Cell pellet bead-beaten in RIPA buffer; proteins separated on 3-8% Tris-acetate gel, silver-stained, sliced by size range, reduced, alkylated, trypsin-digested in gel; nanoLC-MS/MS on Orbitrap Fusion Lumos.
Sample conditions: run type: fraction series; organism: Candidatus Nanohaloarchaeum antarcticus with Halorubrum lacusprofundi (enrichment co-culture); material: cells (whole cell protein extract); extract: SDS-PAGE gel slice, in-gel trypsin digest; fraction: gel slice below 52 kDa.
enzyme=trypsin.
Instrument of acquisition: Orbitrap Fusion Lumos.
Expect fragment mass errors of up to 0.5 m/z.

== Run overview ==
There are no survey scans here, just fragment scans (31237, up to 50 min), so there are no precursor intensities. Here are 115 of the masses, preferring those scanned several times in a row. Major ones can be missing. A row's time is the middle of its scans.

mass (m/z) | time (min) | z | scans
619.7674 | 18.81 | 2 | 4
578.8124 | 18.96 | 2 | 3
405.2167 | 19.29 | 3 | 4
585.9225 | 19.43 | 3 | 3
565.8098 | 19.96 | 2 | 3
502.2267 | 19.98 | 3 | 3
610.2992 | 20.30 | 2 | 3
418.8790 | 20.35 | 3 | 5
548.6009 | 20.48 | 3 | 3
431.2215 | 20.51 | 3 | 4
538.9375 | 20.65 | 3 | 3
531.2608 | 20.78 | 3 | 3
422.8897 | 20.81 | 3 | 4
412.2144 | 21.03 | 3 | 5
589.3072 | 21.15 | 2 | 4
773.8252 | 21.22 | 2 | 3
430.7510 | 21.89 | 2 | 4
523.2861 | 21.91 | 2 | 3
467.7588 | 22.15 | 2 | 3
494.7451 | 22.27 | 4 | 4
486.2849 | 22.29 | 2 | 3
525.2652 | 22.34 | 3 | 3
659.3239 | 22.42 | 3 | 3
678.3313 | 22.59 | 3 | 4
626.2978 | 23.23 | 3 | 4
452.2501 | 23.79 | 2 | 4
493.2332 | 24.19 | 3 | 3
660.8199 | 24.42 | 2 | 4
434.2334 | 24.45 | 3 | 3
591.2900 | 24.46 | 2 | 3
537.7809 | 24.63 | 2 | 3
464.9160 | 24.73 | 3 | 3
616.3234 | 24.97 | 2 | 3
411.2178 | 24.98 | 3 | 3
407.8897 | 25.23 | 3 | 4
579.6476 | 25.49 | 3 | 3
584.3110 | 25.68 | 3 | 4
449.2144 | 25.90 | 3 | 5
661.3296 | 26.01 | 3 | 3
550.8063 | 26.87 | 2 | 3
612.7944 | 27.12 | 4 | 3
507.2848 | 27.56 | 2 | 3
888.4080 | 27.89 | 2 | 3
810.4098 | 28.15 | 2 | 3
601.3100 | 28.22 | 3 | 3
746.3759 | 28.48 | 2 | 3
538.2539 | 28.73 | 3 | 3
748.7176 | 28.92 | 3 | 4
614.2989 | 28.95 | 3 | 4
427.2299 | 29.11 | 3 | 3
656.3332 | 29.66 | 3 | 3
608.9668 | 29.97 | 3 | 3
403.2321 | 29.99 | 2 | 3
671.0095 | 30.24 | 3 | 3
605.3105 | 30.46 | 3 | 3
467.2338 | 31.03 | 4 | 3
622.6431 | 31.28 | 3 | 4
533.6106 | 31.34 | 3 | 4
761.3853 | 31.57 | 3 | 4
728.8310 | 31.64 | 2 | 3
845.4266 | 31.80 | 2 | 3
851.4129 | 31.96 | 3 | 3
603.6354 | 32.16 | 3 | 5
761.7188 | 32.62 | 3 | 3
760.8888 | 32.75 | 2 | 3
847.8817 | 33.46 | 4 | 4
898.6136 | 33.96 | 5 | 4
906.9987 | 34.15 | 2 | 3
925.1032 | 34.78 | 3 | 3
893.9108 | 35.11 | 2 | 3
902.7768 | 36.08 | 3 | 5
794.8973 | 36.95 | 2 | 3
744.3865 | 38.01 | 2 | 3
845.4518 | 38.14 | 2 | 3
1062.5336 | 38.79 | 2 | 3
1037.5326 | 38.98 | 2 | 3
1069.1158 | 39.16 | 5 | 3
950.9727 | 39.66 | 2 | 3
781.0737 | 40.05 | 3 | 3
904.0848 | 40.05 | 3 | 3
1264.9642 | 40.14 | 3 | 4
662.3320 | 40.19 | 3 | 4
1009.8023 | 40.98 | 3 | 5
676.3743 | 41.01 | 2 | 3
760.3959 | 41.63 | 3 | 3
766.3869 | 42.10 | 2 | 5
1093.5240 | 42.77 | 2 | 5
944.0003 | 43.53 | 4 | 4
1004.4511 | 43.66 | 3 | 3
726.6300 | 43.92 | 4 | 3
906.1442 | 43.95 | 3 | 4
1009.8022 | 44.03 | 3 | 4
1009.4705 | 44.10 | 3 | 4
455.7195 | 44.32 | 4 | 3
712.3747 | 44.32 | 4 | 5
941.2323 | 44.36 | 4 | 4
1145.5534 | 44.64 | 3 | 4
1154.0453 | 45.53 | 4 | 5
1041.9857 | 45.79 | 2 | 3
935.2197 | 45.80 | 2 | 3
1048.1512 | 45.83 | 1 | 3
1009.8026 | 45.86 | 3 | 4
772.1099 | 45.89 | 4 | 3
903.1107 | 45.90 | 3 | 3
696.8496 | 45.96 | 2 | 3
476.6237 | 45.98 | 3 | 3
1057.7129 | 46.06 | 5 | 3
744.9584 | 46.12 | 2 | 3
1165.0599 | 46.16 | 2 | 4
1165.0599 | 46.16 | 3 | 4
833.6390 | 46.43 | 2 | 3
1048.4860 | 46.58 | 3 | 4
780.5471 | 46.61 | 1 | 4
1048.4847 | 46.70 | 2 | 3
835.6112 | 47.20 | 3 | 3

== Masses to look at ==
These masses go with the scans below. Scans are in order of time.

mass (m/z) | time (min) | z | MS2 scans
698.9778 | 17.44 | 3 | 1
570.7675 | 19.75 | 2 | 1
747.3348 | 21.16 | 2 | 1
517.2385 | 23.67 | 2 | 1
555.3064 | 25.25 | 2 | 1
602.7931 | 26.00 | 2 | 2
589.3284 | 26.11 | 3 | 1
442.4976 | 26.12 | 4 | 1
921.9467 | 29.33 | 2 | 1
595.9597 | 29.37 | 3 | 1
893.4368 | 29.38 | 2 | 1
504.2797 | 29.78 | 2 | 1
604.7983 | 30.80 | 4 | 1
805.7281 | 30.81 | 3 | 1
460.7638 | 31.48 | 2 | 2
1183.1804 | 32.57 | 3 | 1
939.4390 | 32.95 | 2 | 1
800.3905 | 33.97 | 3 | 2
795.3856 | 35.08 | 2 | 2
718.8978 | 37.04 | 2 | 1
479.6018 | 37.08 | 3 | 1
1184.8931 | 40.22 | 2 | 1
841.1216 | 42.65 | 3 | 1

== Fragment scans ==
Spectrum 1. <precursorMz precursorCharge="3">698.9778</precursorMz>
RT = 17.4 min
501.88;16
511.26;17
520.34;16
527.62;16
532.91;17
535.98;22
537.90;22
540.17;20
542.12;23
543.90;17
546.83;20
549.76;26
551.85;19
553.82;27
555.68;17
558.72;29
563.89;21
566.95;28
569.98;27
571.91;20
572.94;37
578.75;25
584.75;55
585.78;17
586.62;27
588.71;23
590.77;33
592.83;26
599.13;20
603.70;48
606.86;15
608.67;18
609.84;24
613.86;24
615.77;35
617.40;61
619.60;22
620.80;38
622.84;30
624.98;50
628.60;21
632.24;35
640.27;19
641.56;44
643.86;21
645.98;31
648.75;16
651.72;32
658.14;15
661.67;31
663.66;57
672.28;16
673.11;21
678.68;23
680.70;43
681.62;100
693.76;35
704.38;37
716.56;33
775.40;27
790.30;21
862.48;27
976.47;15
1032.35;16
Hits: {"GDGASKGDGASESNSASPAHHR": 0.90}
Fragment assignments:
520.34	y4
617.40	y5
622.84	y19³⁺
640.27	y12²⁺
704.38	y6
775.40	y7
790.30	y16²⁺
862.48	y8
976.47	y9
1032.35	b12

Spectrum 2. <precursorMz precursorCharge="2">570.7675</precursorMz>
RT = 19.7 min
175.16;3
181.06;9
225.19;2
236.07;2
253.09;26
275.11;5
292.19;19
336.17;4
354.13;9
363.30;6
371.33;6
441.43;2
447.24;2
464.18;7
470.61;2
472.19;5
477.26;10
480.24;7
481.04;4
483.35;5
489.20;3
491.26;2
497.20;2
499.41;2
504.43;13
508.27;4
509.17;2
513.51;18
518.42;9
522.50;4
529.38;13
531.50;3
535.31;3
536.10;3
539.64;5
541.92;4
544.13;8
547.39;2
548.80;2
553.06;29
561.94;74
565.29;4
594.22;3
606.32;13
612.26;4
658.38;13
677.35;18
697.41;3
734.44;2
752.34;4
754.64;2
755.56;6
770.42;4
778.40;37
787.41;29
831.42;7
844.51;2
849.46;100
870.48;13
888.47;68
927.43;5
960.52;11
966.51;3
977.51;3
Hits: {"DHTEEGTPVR": 0.99}
Fragment assignments:
175.16	y1
225.19	a2
253.09	b2
336.17	b3-H2O
354.13	b3
371.33	y3
472.19	y4
504.43	y9-H2O²⁺
513.51	y9²⁺
529.38	y5
561.94	p-H2O²⁺
594.22	b5-H2O
612.26	b5
658.38	y6
752.34	b7-H2O
787.41	y7
849.46	b8-H2O
870.48	y8-H2O
888.47	y8
966.51	b9

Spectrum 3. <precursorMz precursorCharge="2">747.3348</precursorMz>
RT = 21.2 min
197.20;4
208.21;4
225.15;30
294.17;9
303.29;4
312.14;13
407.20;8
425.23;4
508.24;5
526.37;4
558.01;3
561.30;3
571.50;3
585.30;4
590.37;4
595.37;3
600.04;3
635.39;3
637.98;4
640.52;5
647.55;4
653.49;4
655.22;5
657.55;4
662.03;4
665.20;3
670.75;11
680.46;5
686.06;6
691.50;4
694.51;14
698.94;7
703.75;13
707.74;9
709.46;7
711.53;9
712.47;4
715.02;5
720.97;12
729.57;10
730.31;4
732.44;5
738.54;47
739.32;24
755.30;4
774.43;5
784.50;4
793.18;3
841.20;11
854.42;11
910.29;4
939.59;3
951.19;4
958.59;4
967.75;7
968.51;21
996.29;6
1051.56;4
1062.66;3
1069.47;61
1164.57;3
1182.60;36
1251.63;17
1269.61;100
Hits: {"SHSITNDGSYEQR": 0.99}
Fragment assignments:
197.20	a2
225.15	b2
294.17	b3-H2O
303.29	y2
312.14	b3
407.20	b4-H2O
425.23	b4
508.24	b5-H2O
526.37	b5
595.37	y4
635.39	y11²⁺
703.75	y12²⁺
738.54	p-H2O²⁺
755.30	b7
854.42	y7
968.51	y8
1051.56	y9-H2O
1069.47	y9
1164.57	y10-H2O
1182.60	y10
1251.63	y11-H2O
1269.61	y11

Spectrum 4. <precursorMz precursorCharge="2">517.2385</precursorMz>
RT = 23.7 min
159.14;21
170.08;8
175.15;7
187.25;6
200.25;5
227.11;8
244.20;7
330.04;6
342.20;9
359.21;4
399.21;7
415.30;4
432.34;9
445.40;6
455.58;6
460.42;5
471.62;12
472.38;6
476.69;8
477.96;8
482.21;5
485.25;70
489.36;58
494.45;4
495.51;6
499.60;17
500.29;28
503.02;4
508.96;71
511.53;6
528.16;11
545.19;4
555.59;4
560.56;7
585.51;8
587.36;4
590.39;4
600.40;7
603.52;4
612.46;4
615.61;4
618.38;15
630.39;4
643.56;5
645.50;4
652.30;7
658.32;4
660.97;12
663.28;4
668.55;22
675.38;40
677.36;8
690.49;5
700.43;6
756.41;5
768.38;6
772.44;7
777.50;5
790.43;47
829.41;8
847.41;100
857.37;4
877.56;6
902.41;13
Hits: {"WGDGEGGTVR": 0.99}
Fragment assignments:
175.15	y1
227.11	b2-NH3
244.20	b2
342.20	b3-NH3
359.21	b3
432.34	y4
489.36	y5
545.19	b5
600.40	y6-H2O
618.38	y6
658.32	y7-NH3
675.38	y7
772.44	y8-H2O
790.43	y8
829.41	y9-H2O
847.41	y9

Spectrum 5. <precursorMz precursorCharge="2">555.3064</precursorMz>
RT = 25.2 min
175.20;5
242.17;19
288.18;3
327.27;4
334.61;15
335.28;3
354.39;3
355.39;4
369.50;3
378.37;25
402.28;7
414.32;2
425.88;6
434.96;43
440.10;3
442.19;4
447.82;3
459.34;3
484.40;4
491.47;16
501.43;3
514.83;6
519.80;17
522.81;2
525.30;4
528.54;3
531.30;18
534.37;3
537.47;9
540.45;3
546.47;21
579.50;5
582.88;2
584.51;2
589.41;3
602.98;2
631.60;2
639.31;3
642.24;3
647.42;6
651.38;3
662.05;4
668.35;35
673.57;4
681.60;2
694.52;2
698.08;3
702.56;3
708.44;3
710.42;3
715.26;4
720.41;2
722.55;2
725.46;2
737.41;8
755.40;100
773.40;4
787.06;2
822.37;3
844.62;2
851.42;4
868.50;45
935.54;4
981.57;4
Hits: {"AGILSHENIR": 0.99}
Fragment assignments:
175.20	y1
242.17	b3
288.18	y2
327.27	a4
334.61	y5²⁺
355.39	b4
378.37	y6²⁺
402.28	y3
414.32	a5
434.96	y7²⁺
491.47	y8²⁺
519.80	y9²⁺
531.30	y4
546.47	p-H2O²⁺
579.50	b6
651.38	y5-NH3
668.35	y5
708.44	b7
737.41	y6-H2O
755.40	y6
822.37	b8
851.42	y7-NH3
868.50	y7
935.54	b9
981.57	y8

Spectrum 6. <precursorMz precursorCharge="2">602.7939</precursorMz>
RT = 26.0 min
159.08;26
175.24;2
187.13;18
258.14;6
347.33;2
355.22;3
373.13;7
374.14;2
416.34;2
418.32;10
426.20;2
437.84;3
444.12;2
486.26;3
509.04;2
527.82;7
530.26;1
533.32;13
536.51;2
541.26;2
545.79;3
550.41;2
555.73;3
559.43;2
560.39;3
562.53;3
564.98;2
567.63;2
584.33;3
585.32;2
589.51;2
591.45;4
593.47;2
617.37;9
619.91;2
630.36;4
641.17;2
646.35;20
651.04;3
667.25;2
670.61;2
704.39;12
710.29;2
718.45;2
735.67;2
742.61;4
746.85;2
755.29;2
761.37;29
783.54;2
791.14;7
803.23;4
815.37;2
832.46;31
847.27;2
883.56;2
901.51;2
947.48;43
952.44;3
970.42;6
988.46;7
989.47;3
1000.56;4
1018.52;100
Hits: {"SVADADLDAATR": 0.99}
Fragment assignments:
159.08	a2
175.24	y1
187.13	b2
347.33	y3
355.22	b4-H2O
373.13	b4
374.14	b4 M+1
418.32	y4
533.32	y5
541.26	b6-H2O
646.35	y6
761.37	y7
832.46	y8
901.51	a10
947.48	y9
1000.56	y10-H2O
1018.52	y10

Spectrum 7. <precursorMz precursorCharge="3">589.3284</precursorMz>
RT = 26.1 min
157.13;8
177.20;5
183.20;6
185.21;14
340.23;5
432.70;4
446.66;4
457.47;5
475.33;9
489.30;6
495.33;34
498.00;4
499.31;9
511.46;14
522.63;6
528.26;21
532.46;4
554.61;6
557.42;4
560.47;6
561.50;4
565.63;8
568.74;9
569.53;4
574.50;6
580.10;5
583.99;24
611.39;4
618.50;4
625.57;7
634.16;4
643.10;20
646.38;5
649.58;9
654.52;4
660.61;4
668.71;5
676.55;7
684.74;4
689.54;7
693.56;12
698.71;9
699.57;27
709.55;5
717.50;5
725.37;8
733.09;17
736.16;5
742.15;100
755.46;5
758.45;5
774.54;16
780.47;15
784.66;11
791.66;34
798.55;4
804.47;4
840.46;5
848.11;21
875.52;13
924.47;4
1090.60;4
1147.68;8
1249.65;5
Hits: {"AIVPTHGHLDHIGAISK": 0.99}
Fragment assignments:
157.13	a2
185.21	b2
475.33	y5
495.33	y14³⁺
528.26	y15³⁺
574.50	y11²⁺
643.10	y12²⁺
646.38	b12²⁺
676.55	b7
693.56	y13²⁺
725.37	y7
733.09	y14-H2O²⁺
742.15	y14²⁺
791.66	y15²⁺
840.46	y8
848.11	y16²⁺
1090.60	y10
1147.68	y11

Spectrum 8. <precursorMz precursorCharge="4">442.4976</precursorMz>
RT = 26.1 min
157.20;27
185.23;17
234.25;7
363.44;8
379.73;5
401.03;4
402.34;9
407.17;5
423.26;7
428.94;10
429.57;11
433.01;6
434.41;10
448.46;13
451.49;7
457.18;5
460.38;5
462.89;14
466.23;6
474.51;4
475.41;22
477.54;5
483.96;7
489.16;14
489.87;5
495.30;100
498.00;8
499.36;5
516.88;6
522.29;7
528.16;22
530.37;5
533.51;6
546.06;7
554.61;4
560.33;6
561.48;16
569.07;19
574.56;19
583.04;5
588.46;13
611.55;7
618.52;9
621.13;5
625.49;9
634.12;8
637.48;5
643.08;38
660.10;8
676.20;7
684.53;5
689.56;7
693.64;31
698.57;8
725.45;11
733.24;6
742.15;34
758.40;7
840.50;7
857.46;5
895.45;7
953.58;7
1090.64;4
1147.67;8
Hits: {"AIVPTHGHLDHIGAISK with an M+1 precursor": 0.99}
Fragment assignments:
157.20	a2
185.23	b2
234.25	y2
363.44	y7²⁺
428.94	y12³⁺
462.89	y13³⁺
475.41	y5
477.54	y9²⁺
495.30	y14³⁺
528.16	y15³⁺
546.06	y10²⁺
574.56	y11²⁺
588.46	y6
643.08	y12²⁺
693.64	y13²⁺
725.45	y7
742.15	y14²⁺
840.50	y8
953.58	y9
1090.64	y10
1147.67	y11

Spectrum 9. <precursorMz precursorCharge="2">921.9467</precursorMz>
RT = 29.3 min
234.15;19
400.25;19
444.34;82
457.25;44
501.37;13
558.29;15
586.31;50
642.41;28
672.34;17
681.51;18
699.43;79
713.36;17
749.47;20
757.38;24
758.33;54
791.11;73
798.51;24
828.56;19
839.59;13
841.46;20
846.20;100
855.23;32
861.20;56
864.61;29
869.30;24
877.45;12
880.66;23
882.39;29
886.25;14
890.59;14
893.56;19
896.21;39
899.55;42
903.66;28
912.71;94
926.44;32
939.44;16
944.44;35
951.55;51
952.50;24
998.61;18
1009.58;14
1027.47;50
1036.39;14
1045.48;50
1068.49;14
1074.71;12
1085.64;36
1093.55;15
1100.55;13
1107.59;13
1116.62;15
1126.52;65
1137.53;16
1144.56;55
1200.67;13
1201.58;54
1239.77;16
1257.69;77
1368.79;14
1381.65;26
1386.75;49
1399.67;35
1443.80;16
Hits: unidentified

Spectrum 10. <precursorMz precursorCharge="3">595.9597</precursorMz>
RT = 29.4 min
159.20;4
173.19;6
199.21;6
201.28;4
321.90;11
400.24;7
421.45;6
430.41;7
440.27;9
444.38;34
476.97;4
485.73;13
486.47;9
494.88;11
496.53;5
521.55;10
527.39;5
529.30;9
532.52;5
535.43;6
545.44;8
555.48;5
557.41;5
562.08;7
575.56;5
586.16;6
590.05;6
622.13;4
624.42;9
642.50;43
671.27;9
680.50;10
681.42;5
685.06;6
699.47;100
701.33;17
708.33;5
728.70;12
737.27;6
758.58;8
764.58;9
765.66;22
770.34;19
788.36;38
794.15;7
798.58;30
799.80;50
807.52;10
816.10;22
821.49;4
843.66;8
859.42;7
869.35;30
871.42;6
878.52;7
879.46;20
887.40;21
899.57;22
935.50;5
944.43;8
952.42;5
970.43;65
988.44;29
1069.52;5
Hits: {"DFHEGDSVTVGPTPLSK": 0.99}
Fragment assignments:
321.90	y6²⁺
400.24	b3
444.38	y4
485.73	b9-H2O²⁺
494.88	b9²⁺
527.39	y5-H2O
529.30	b4
545.44	y5
586.16	b5
624.42	y6-H2O
642.50	y6
685.06	y14-H2O²⁺
699.47	y7
701.33	b6
770.34	b7-H2O
788.36	b7
798.58	y8
887.40	b8
899.57	y9
970.43	b9-H2O
988.44	b9
1069.52	b10-H2O

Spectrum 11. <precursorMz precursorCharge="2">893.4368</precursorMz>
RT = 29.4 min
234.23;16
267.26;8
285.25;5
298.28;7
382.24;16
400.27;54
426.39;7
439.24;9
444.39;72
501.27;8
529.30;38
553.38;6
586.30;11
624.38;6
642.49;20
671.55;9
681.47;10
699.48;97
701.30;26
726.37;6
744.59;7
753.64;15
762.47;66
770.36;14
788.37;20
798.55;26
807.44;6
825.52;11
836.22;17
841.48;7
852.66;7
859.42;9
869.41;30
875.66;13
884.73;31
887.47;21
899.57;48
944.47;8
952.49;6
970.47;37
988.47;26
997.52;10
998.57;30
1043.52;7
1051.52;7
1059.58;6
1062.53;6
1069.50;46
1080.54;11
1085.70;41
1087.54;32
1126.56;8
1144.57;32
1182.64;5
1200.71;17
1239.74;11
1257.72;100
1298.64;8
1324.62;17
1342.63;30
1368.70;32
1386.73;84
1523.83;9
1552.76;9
Same neutral mass as scan 10, in a different charge state and at about the same time. Shared peaks include that scan's b7, b8, b9, y4, y6, y7, y8 and y9.
Hits: {"DFHEGDSVTVGPTPLSK": 0.99}
Fragment assignments:
234.23	y2
382.24	b3-H2O
400.27	b3
426.39	y4-H2O
444.39	y4
501.27	a4
529.30	b4
586.30	b5
624.38	y6-H2O
642.49	y6
681.47	y7-H2O
699.48	y7
701.30	b6
753.64	y15-H2O²⁺
762.47	y15²⁺
770.36	b7-H2O
788.37	b7
798.55	y8
836.22	y16²⁺
859.42	a8
869.41	b8-H2O
884.73	p-H2O²⁺
887.47	b8
899.57	y9
970.47	b9-H2O
988.47	b9
998.57	y10
1059.58	a10
1069.50	b10-H2O
1085.70	y11
1087.54	b10
1126.56	b11-H2O
1144.57	b11
1182.64	y12-H2O
1200.71	y12
1239.74	y13-H2O
1257.72	y13
1324.62	b13-H2O
1342.63	b13
1386.73	y14
1523.83	y15
1552.76	b15

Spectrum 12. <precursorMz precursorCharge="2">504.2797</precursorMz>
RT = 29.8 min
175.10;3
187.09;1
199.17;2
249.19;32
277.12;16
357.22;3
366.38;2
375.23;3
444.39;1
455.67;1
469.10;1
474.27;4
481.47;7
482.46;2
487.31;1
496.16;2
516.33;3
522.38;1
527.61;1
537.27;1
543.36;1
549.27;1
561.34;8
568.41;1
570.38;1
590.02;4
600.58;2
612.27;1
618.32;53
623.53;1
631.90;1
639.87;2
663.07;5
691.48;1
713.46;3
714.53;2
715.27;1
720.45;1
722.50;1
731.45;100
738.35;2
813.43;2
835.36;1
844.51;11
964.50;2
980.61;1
Hits: {"YLLGSVAER": 0.98}
Fragment assignments:
175.10	y1
249.19	a2
277.12	b2
375.23	y3
474.27	y4
516.33	b5-H2O
561.34	y5
618.32	y6
713.46	y7-H2O
714.53	y7-H2O M+1
731.45	y7
844.51	y8

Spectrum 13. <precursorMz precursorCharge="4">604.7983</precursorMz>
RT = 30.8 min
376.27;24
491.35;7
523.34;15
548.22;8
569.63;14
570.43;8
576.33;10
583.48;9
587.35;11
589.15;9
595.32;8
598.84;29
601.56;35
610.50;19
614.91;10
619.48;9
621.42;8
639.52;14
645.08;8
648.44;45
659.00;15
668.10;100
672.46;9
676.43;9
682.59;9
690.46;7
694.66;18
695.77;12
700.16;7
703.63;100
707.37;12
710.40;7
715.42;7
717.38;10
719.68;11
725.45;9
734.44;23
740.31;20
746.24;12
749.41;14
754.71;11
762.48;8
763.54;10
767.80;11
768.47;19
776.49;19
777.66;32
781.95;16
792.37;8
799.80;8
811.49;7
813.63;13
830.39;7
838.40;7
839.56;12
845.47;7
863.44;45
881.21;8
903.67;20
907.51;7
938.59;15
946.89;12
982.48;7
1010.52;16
Hits: {"KQAYGADEFAGLRTPAESFGSGR with an M+1 precursor": 0.99}
Fragment assignments:
376.27	y4
491.35	b4
523.34	y5
610.50	y6
619.48	b6
639.52	y12²⁺
668.10	y13²⁺
703.63	y14²⁺
717.38	b7-NH3
734.44	b7
792.37	y8-H2O
845.47	b8-H2O
863.44	b8
903.67	b17²⁺
907.51	y9
982.48	a9
1010.52	b9

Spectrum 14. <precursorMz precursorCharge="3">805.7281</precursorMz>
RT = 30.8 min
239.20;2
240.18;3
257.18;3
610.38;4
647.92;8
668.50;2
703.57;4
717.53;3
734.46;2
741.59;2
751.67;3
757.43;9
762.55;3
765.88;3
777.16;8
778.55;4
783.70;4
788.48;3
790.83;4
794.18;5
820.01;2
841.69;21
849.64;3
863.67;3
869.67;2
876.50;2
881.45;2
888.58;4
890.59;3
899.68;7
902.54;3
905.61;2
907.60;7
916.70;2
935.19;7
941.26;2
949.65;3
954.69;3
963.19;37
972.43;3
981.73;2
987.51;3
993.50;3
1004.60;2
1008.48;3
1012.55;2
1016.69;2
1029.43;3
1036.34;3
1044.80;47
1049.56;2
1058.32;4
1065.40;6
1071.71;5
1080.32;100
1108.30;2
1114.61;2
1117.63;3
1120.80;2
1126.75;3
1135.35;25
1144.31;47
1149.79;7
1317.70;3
Hits: {"KQAYGADEFAGLRTPAESFGSGR": 0.99}
Fragment assignments:
239.20	b2-H2O
240.18	b2-NH3
257.18	b2
610.38	y6
703.57	y14²⁺
734.46	b7
757.43	y22-H2O³⁺ or y22-NH3³⁺
841.69	y16²⁺
907.60	y9
963.19	y19²⁺
1008.48	y10
1044.80	y20²⁺
1080.32	y21²⁺
1135.35	y22-H2O²⁺
1144.31	y22²⁺

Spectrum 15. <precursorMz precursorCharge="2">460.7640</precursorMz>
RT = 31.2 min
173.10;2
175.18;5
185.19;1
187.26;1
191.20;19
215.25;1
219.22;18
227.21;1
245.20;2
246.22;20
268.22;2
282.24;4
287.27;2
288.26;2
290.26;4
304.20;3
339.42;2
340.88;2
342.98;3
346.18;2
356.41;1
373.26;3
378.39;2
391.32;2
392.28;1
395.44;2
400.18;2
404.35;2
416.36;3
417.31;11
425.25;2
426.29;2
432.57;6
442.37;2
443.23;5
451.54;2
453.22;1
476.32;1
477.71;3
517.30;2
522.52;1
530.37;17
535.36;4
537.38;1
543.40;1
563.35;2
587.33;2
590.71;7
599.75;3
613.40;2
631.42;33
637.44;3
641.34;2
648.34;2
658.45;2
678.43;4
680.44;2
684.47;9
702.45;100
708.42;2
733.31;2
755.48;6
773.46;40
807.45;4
Hits: {"FAATLLER": 0.99}
Fragment assignments:
175.18	y1
191.20	a2
219.22	b2
290.26	b3
304.20	y2
373.26	b4-H2O
391.32	b4
400.18	y3-NH3
417.31	y3
530.37	y4
613.40	y5-H2O
631.42	y5
684.47	y6-H2O
702.45	y6
755.48	y7-H2O
773.46	y7

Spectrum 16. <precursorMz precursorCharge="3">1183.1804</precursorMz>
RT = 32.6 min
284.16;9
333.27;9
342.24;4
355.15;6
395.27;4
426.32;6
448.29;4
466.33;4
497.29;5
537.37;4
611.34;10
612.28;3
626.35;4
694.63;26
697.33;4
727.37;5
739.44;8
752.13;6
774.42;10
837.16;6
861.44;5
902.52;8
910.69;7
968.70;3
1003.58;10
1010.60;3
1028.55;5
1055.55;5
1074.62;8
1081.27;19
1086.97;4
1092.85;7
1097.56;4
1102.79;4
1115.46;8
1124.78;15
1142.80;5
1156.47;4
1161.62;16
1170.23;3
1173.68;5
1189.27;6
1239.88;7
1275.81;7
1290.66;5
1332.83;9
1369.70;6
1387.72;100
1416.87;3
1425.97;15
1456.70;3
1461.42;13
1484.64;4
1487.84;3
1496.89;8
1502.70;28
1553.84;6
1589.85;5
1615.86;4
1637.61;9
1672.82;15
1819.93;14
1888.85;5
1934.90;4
Hits: {"AAEPADAAADDATESPEDFGIDPESATYKYDTGR with an M+1 precursor": 0.99}
Fragment assignments:
333.27	y3
448.29	y4
537.37	b6-H2O
611.34	y5
612.28	y5 M+1
626.35	b7
694.63	y12²⁺
697.33	b8
739.44	y6
752.13	y13²⁺
837.16	y15²⁺
902.52	y7
910.69	y16²⁺
1003.58	y8
1074.62	y9
1081.27	y19²⁺
1124.78	y20²⁺
1161.62	y10
1189.27	y21²⁺
1239.88	y22²⁺
1290.66	y11
1332.83	y24²⁺
1369.70	y12-H2O
1387.72	y12
1416.87	y26-H2O²⁺
1425.97	y26²⁺
1461.42	y27²⁺
1484.64	y13-H2O
1487.84	y28-H2O²⁺
1496.89	y28²⁺
1502.70	y13
1589.85	y30²⁺
1615.86	y14
1672.82	y15
1819.93	y16
1934.90	y17

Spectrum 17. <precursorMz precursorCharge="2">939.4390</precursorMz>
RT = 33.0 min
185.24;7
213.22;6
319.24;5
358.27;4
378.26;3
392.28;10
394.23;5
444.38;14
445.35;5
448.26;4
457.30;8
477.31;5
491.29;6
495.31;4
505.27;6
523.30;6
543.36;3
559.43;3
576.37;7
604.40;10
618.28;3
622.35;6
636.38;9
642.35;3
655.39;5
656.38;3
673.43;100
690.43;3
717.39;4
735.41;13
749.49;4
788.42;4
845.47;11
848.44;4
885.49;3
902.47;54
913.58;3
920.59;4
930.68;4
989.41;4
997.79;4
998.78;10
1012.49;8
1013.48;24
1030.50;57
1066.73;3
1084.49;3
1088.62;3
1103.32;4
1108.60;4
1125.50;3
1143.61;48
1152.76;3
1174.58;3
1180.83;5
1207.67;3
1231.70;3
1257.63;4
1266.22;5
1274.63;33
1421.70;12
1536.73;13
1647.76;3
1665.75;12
Hits: {"VIEDFMIQGGDPQESGR": 0.99}
Fragment assignments:
185.24	a2
213.22	b2
319.24	y3
448.26	y4
457.30	b4
604.40	b5
655.39	y6-H2O
673.43	y6
717.39	b6-H2O
735.41	b6
788.42	y7
845.47	y8
848.44	b7
885.49	y9-NH3
902.47	y9
930.68	p-H2O²⁺
1012.49	y10-H2O
1013.48	y10-NH3
1030.50	y10
1125.50	y11-H2O
1143.61	y11
1257.63	y12-NH3
1274.63	y12
1421.70	y13
1536.73	y14
1647.76	y15-H2O
1665.75	y15

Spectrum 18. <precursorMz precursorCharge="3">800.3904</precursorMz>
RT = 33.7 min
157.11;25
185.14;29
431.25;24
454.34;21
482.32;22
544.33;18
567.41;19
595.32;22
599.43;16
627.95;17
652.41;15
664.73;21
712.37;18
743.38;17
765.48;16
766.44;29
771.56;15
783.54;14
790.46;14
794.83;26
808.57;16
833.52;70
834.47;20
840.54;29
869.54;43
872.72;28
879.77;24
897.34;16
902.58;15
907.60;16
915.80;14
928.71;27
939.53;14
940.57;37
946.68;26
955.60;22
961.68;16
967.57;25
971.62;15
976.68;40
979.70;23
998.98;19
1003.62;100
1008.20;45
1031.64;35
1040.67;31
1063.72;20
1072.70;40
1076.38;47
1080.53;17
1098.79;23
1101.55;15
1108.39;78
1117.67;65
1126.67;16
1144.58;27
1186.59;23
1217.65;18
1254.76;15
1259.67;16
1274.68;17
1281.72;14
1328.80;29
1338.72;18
Hits: {"ALAEGTIEEFGHLSDDAVIHM(ox)K": 0.99}
Fragment assignments:
157.11	a2
185.14	b2
431.25	y3
544.33	y4
743.38	y13²⁺
872.72	y15²⁺
928.71	b18²⁺
979.70	y17²⁺
1008.20	y18²⁺
1031.64	y9
1072.70	y19²⁺
1108.39	y20²⁺
1144.58	y10
1281.72	y11
1338.72	y12

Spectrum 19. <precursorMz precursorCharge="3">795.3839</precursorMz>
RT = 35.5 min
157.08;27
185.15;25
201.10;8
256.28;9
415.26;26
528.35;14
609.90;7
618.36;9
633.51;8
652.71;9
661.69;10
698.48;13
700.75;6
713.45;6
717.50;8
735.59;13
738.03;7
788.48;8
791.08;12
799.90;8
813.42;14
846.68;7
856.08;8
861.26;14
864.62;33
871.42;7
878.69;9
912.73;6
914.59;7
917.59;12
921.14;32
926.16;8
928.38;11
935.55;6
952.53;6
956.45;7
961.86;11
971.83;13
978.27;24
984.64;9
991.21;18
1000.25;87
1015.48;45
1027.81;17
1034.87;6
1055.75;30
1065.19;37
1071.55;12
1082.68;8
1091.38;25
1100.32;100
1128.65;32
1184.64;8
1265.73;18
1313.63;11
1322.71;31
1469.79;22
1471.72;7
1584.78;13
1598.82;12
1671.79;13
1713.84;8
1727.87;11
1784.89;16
Hits: {"ALAEGTIEEFGHLSDDAVIHMK with an M+1 precursor": 0.90}
Fragment assignments:
185.15	b2
256.28	b3
415.26	y3
528.35	y4
633.51	y11²⁺
698.48	y6
735.59	y13²⁺
791.08	y14-H2O²⁺
799.90	y14²⁺
813.42	y7
864.62	y15²⁺
914.59	b9
921.14	y16²⁺
928.38	y8 or b18²⁺
971.83	y17²⁺
991.21	y18-H2O²⁺
1000.25	y18²⁺
1015.48	y9
1055.75	y19-H2O²⁺
1100.32	y20²⁺
1128.65	y10
1265.73	y11
1322.71	y12
1469.79	y13
1598.82	y14
1727.87	y15

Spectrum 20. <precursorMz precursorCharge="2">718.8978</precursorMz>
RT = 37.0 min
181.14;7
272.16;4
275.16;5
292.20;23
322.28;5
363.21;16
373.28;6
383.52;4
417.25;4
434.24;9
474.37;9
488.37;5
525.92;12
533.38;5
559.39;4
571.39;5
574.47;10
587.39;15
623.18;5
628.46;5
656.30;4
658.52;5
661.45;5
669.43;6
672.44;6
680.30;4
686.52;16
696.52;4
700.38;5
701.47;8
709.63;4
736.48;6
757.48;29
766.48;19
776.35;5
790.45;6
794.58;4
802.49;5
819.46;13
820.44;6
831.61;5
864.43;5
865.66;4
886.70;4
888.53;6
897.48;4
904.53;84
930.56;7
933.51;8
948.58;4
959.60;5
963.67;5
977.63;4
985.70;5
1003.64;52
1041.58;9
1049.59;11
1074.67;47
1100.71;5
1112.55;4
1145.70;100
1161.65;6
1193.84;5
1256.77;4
Hits: {"YQAAVFAVLTTPR": 0.99}
Fragment assignments:
272.16	y2
275.16	b2-NH3
292.20	b2
363.21	b3
373.28	y3
417.25	b4-NH3
434.24	b4
474.37	y4
533.38	b5
587.39	y5
669.43	y6-NH3
680.30	b6
686.52	y6
757.48	y7
904.53	y8
963.67	b9
985.70	y9-H2O
1003.64	y9
1074.67	y10
1145.70	y11
1256.77	y12-NH3

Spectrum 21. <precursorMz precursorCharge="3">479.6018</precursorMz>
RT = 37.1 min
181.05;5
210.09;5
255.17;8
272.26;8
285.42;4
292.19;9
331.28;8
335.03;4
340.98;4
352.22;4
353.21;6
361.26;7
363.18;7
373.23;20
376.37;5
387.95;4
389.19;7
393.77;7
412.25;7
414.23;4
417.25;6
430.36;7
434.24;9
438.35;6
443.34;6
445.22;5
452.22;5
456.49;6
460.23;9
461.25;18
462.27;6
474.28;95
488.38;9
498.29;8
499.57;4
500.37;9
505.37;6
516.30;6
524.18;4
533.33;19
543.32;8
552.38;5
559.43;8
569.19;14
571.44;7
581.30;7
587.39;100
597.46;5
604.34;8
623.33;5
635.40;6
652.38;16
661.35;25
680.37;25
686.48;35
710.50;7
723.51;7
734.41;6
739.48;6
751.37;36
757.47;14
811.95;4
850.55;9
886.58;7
The same neutral mass as scan 20, in a different charge state and at about the same time. Shared peaks include scan 20's b5, b6, y2, y3, y4, y5, y6 and y7.
Hits: {"YQAAVFAVLTTPR": 0.99}
Fragment assignments:
255.17	y2-NH3
272.26	y2
292.19	b2
363.18	b3
373.23	y3
434.24	b4
474.28	y4
516.30	b5-NH3
533.33	b5
587.39	y5
652.38	a6
680.37	b6
686.48	y6
751.37	b7
757.47	y7
850.55	b8

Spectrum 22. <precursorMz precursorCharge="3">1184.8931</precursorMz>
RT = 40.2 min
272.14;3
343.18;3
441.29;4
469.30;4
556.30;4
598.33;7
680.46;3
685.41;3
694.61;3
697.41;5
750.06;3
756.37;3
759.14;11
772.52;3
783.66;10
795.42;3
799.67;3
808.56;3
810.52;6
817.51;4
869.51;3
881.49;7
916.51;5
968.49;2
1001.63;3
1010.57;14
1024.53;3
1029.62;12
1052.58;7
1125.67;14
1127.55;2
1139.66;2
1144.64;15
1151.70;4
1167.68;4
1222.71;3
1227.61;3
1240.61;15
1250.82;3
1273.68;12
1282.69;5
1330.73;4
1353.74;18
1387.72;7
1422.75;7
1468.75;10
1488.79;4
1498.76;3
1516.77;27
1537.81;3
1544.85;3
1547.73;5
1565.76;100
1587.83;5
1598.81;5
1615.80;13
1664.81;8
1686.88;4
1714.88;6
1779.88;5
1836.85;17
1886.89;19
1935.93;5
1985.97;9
Hits: {"AYDDPVRVLDEGGEVVGDVPDLDDEALVEMYR with an M+2 precursor": 0.99}
Fragment assignments:
441.29	y7²⁺
469.30	y3
598.33	y4
680.46	y5-NH3
694.61	b13²⁺
697.41	y5
759.14	b14²⁺
783.66	y13²⁺
808.56	b15²⁺
810.52	y6
817.51	b7
881.49	y7
916.51	b8
968.49	y17²⁺
1001.63	a9
1010.57	y8
1029.62	b9
1125.67	y9
1127.55	b10-NH3
1139.66	y21²⁺
1144.64	b10
1240.61	y10
1273.68	b11
1330.73	b12
1353.74	y11
1387.72	b13
1468.75	y12
1488.79	a14
1498.76	b14-H2O
1516.77	b14
1547.73	y13-H2O
1565.76	y13
1587.83	a15
1615.80	b15
1664.81	y14
1714.88	b16
1779.88	y15
1836.85	y16
1886.89	b18
1935.93	y17
1985.97	b19

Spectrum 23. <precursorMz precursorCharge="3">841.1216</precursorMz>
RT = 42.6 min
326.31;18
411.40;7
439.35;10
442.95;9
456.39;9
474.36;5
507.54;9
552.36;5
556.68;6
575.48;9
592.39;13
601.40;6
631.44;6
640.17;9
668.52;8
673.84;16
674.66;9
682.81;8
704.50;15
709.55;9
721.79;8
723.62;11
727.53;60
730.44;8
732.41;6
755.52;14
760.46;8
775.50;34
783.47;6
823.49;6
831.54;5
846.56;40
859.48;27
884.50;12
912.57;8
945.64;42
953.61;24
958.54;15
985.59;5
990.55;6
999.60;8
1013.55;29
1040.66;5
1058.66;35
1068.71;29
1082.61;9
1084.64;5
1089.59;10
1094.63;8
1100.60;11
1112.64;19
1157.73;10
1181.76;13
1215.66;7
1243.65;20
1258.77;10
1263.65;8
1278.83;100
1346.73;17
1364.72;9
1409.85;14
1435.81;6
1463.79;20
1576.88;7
Hits: {"LREVGIDESTYTVIVAAETVISR": 0.99}
Fragment assignments:
456.39	y4-H2O
474.36	y4
575.48	y5
668.52	b6
673.84	b12-H2O²⁺
682.81	b12²⁺
704.50	y6
723.62	b13-H2O²⁺
732.41	b13²⁺
755.52	a7
775.50	y7
783.47	b7
846.56	y8
884.50	a8
912.57	b8
945.64	y9
999.60	b9
1040.66	y10-H2O
1058.66	y10
1082.61	b10-H2O
1100.60	b10
1157.73	y11
1258.77	y12
1263.65	b11
1346.73	b12-H2O
1364.72	b12
1463.79	b13
1576.88	b14

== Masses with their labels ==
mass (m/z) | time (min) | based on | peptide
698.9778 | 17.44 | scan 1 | GDGASKGDGASESNSASPAHHR
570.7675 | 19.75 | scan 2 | DHTEEGTPVR
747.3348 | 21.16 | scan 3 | SHSITNDGSYEQR
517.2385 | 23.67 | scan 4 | WGDGEGGTVR
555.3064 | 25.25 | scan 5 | AGILSHENIR
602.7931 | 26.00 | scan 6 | SVADADLDAATR
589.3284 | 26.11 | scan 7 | AIVPTHGHLDHIGAISK
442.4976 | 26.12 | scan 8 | AIVPTHGHLDHIGAISK with an M+1 precursor
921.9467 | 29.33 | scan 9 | unlabelled
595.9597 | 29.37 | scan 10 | DFHEGDSVTVGPTPLSK
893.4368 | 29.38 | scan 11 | DFHEGDSVTVGPTPLSK
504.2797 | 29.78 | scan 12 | YLLGSVAER
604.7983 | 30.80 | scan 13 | KQAYGADEFAGLRTPAESFGSGR with an M+1 precursor
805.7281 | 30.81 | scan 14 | KQAYGADEFAGLRTPAESFGSGR
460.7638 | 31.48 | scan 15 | FAATLLER
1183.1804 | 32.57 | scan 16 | AAEPADAAADDATESPEDFGIDPESATYKYDTGR with an M+1 precursor
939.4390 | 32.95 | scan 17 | VIEDFMIQGGDPQESGR
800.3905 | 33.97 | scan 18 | ALAEGTIEEFGHLSDDAVIHM(ox)K
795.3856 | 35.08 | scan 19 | ALAEGTIEEFGHLSDDAVIHMK with an M+1 precursor
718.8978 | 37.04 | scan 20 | YQAAVFAVLTTPR
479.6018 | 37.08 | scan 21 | YQAAVFAVLTTPR
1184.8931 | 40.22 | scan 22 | AYDDPVRVLDEGGEVVGDVPDLDDEALVEMYR with an M+2 precursor
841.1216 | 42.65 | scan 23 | LREVGIDESTYTVIVAAETVISR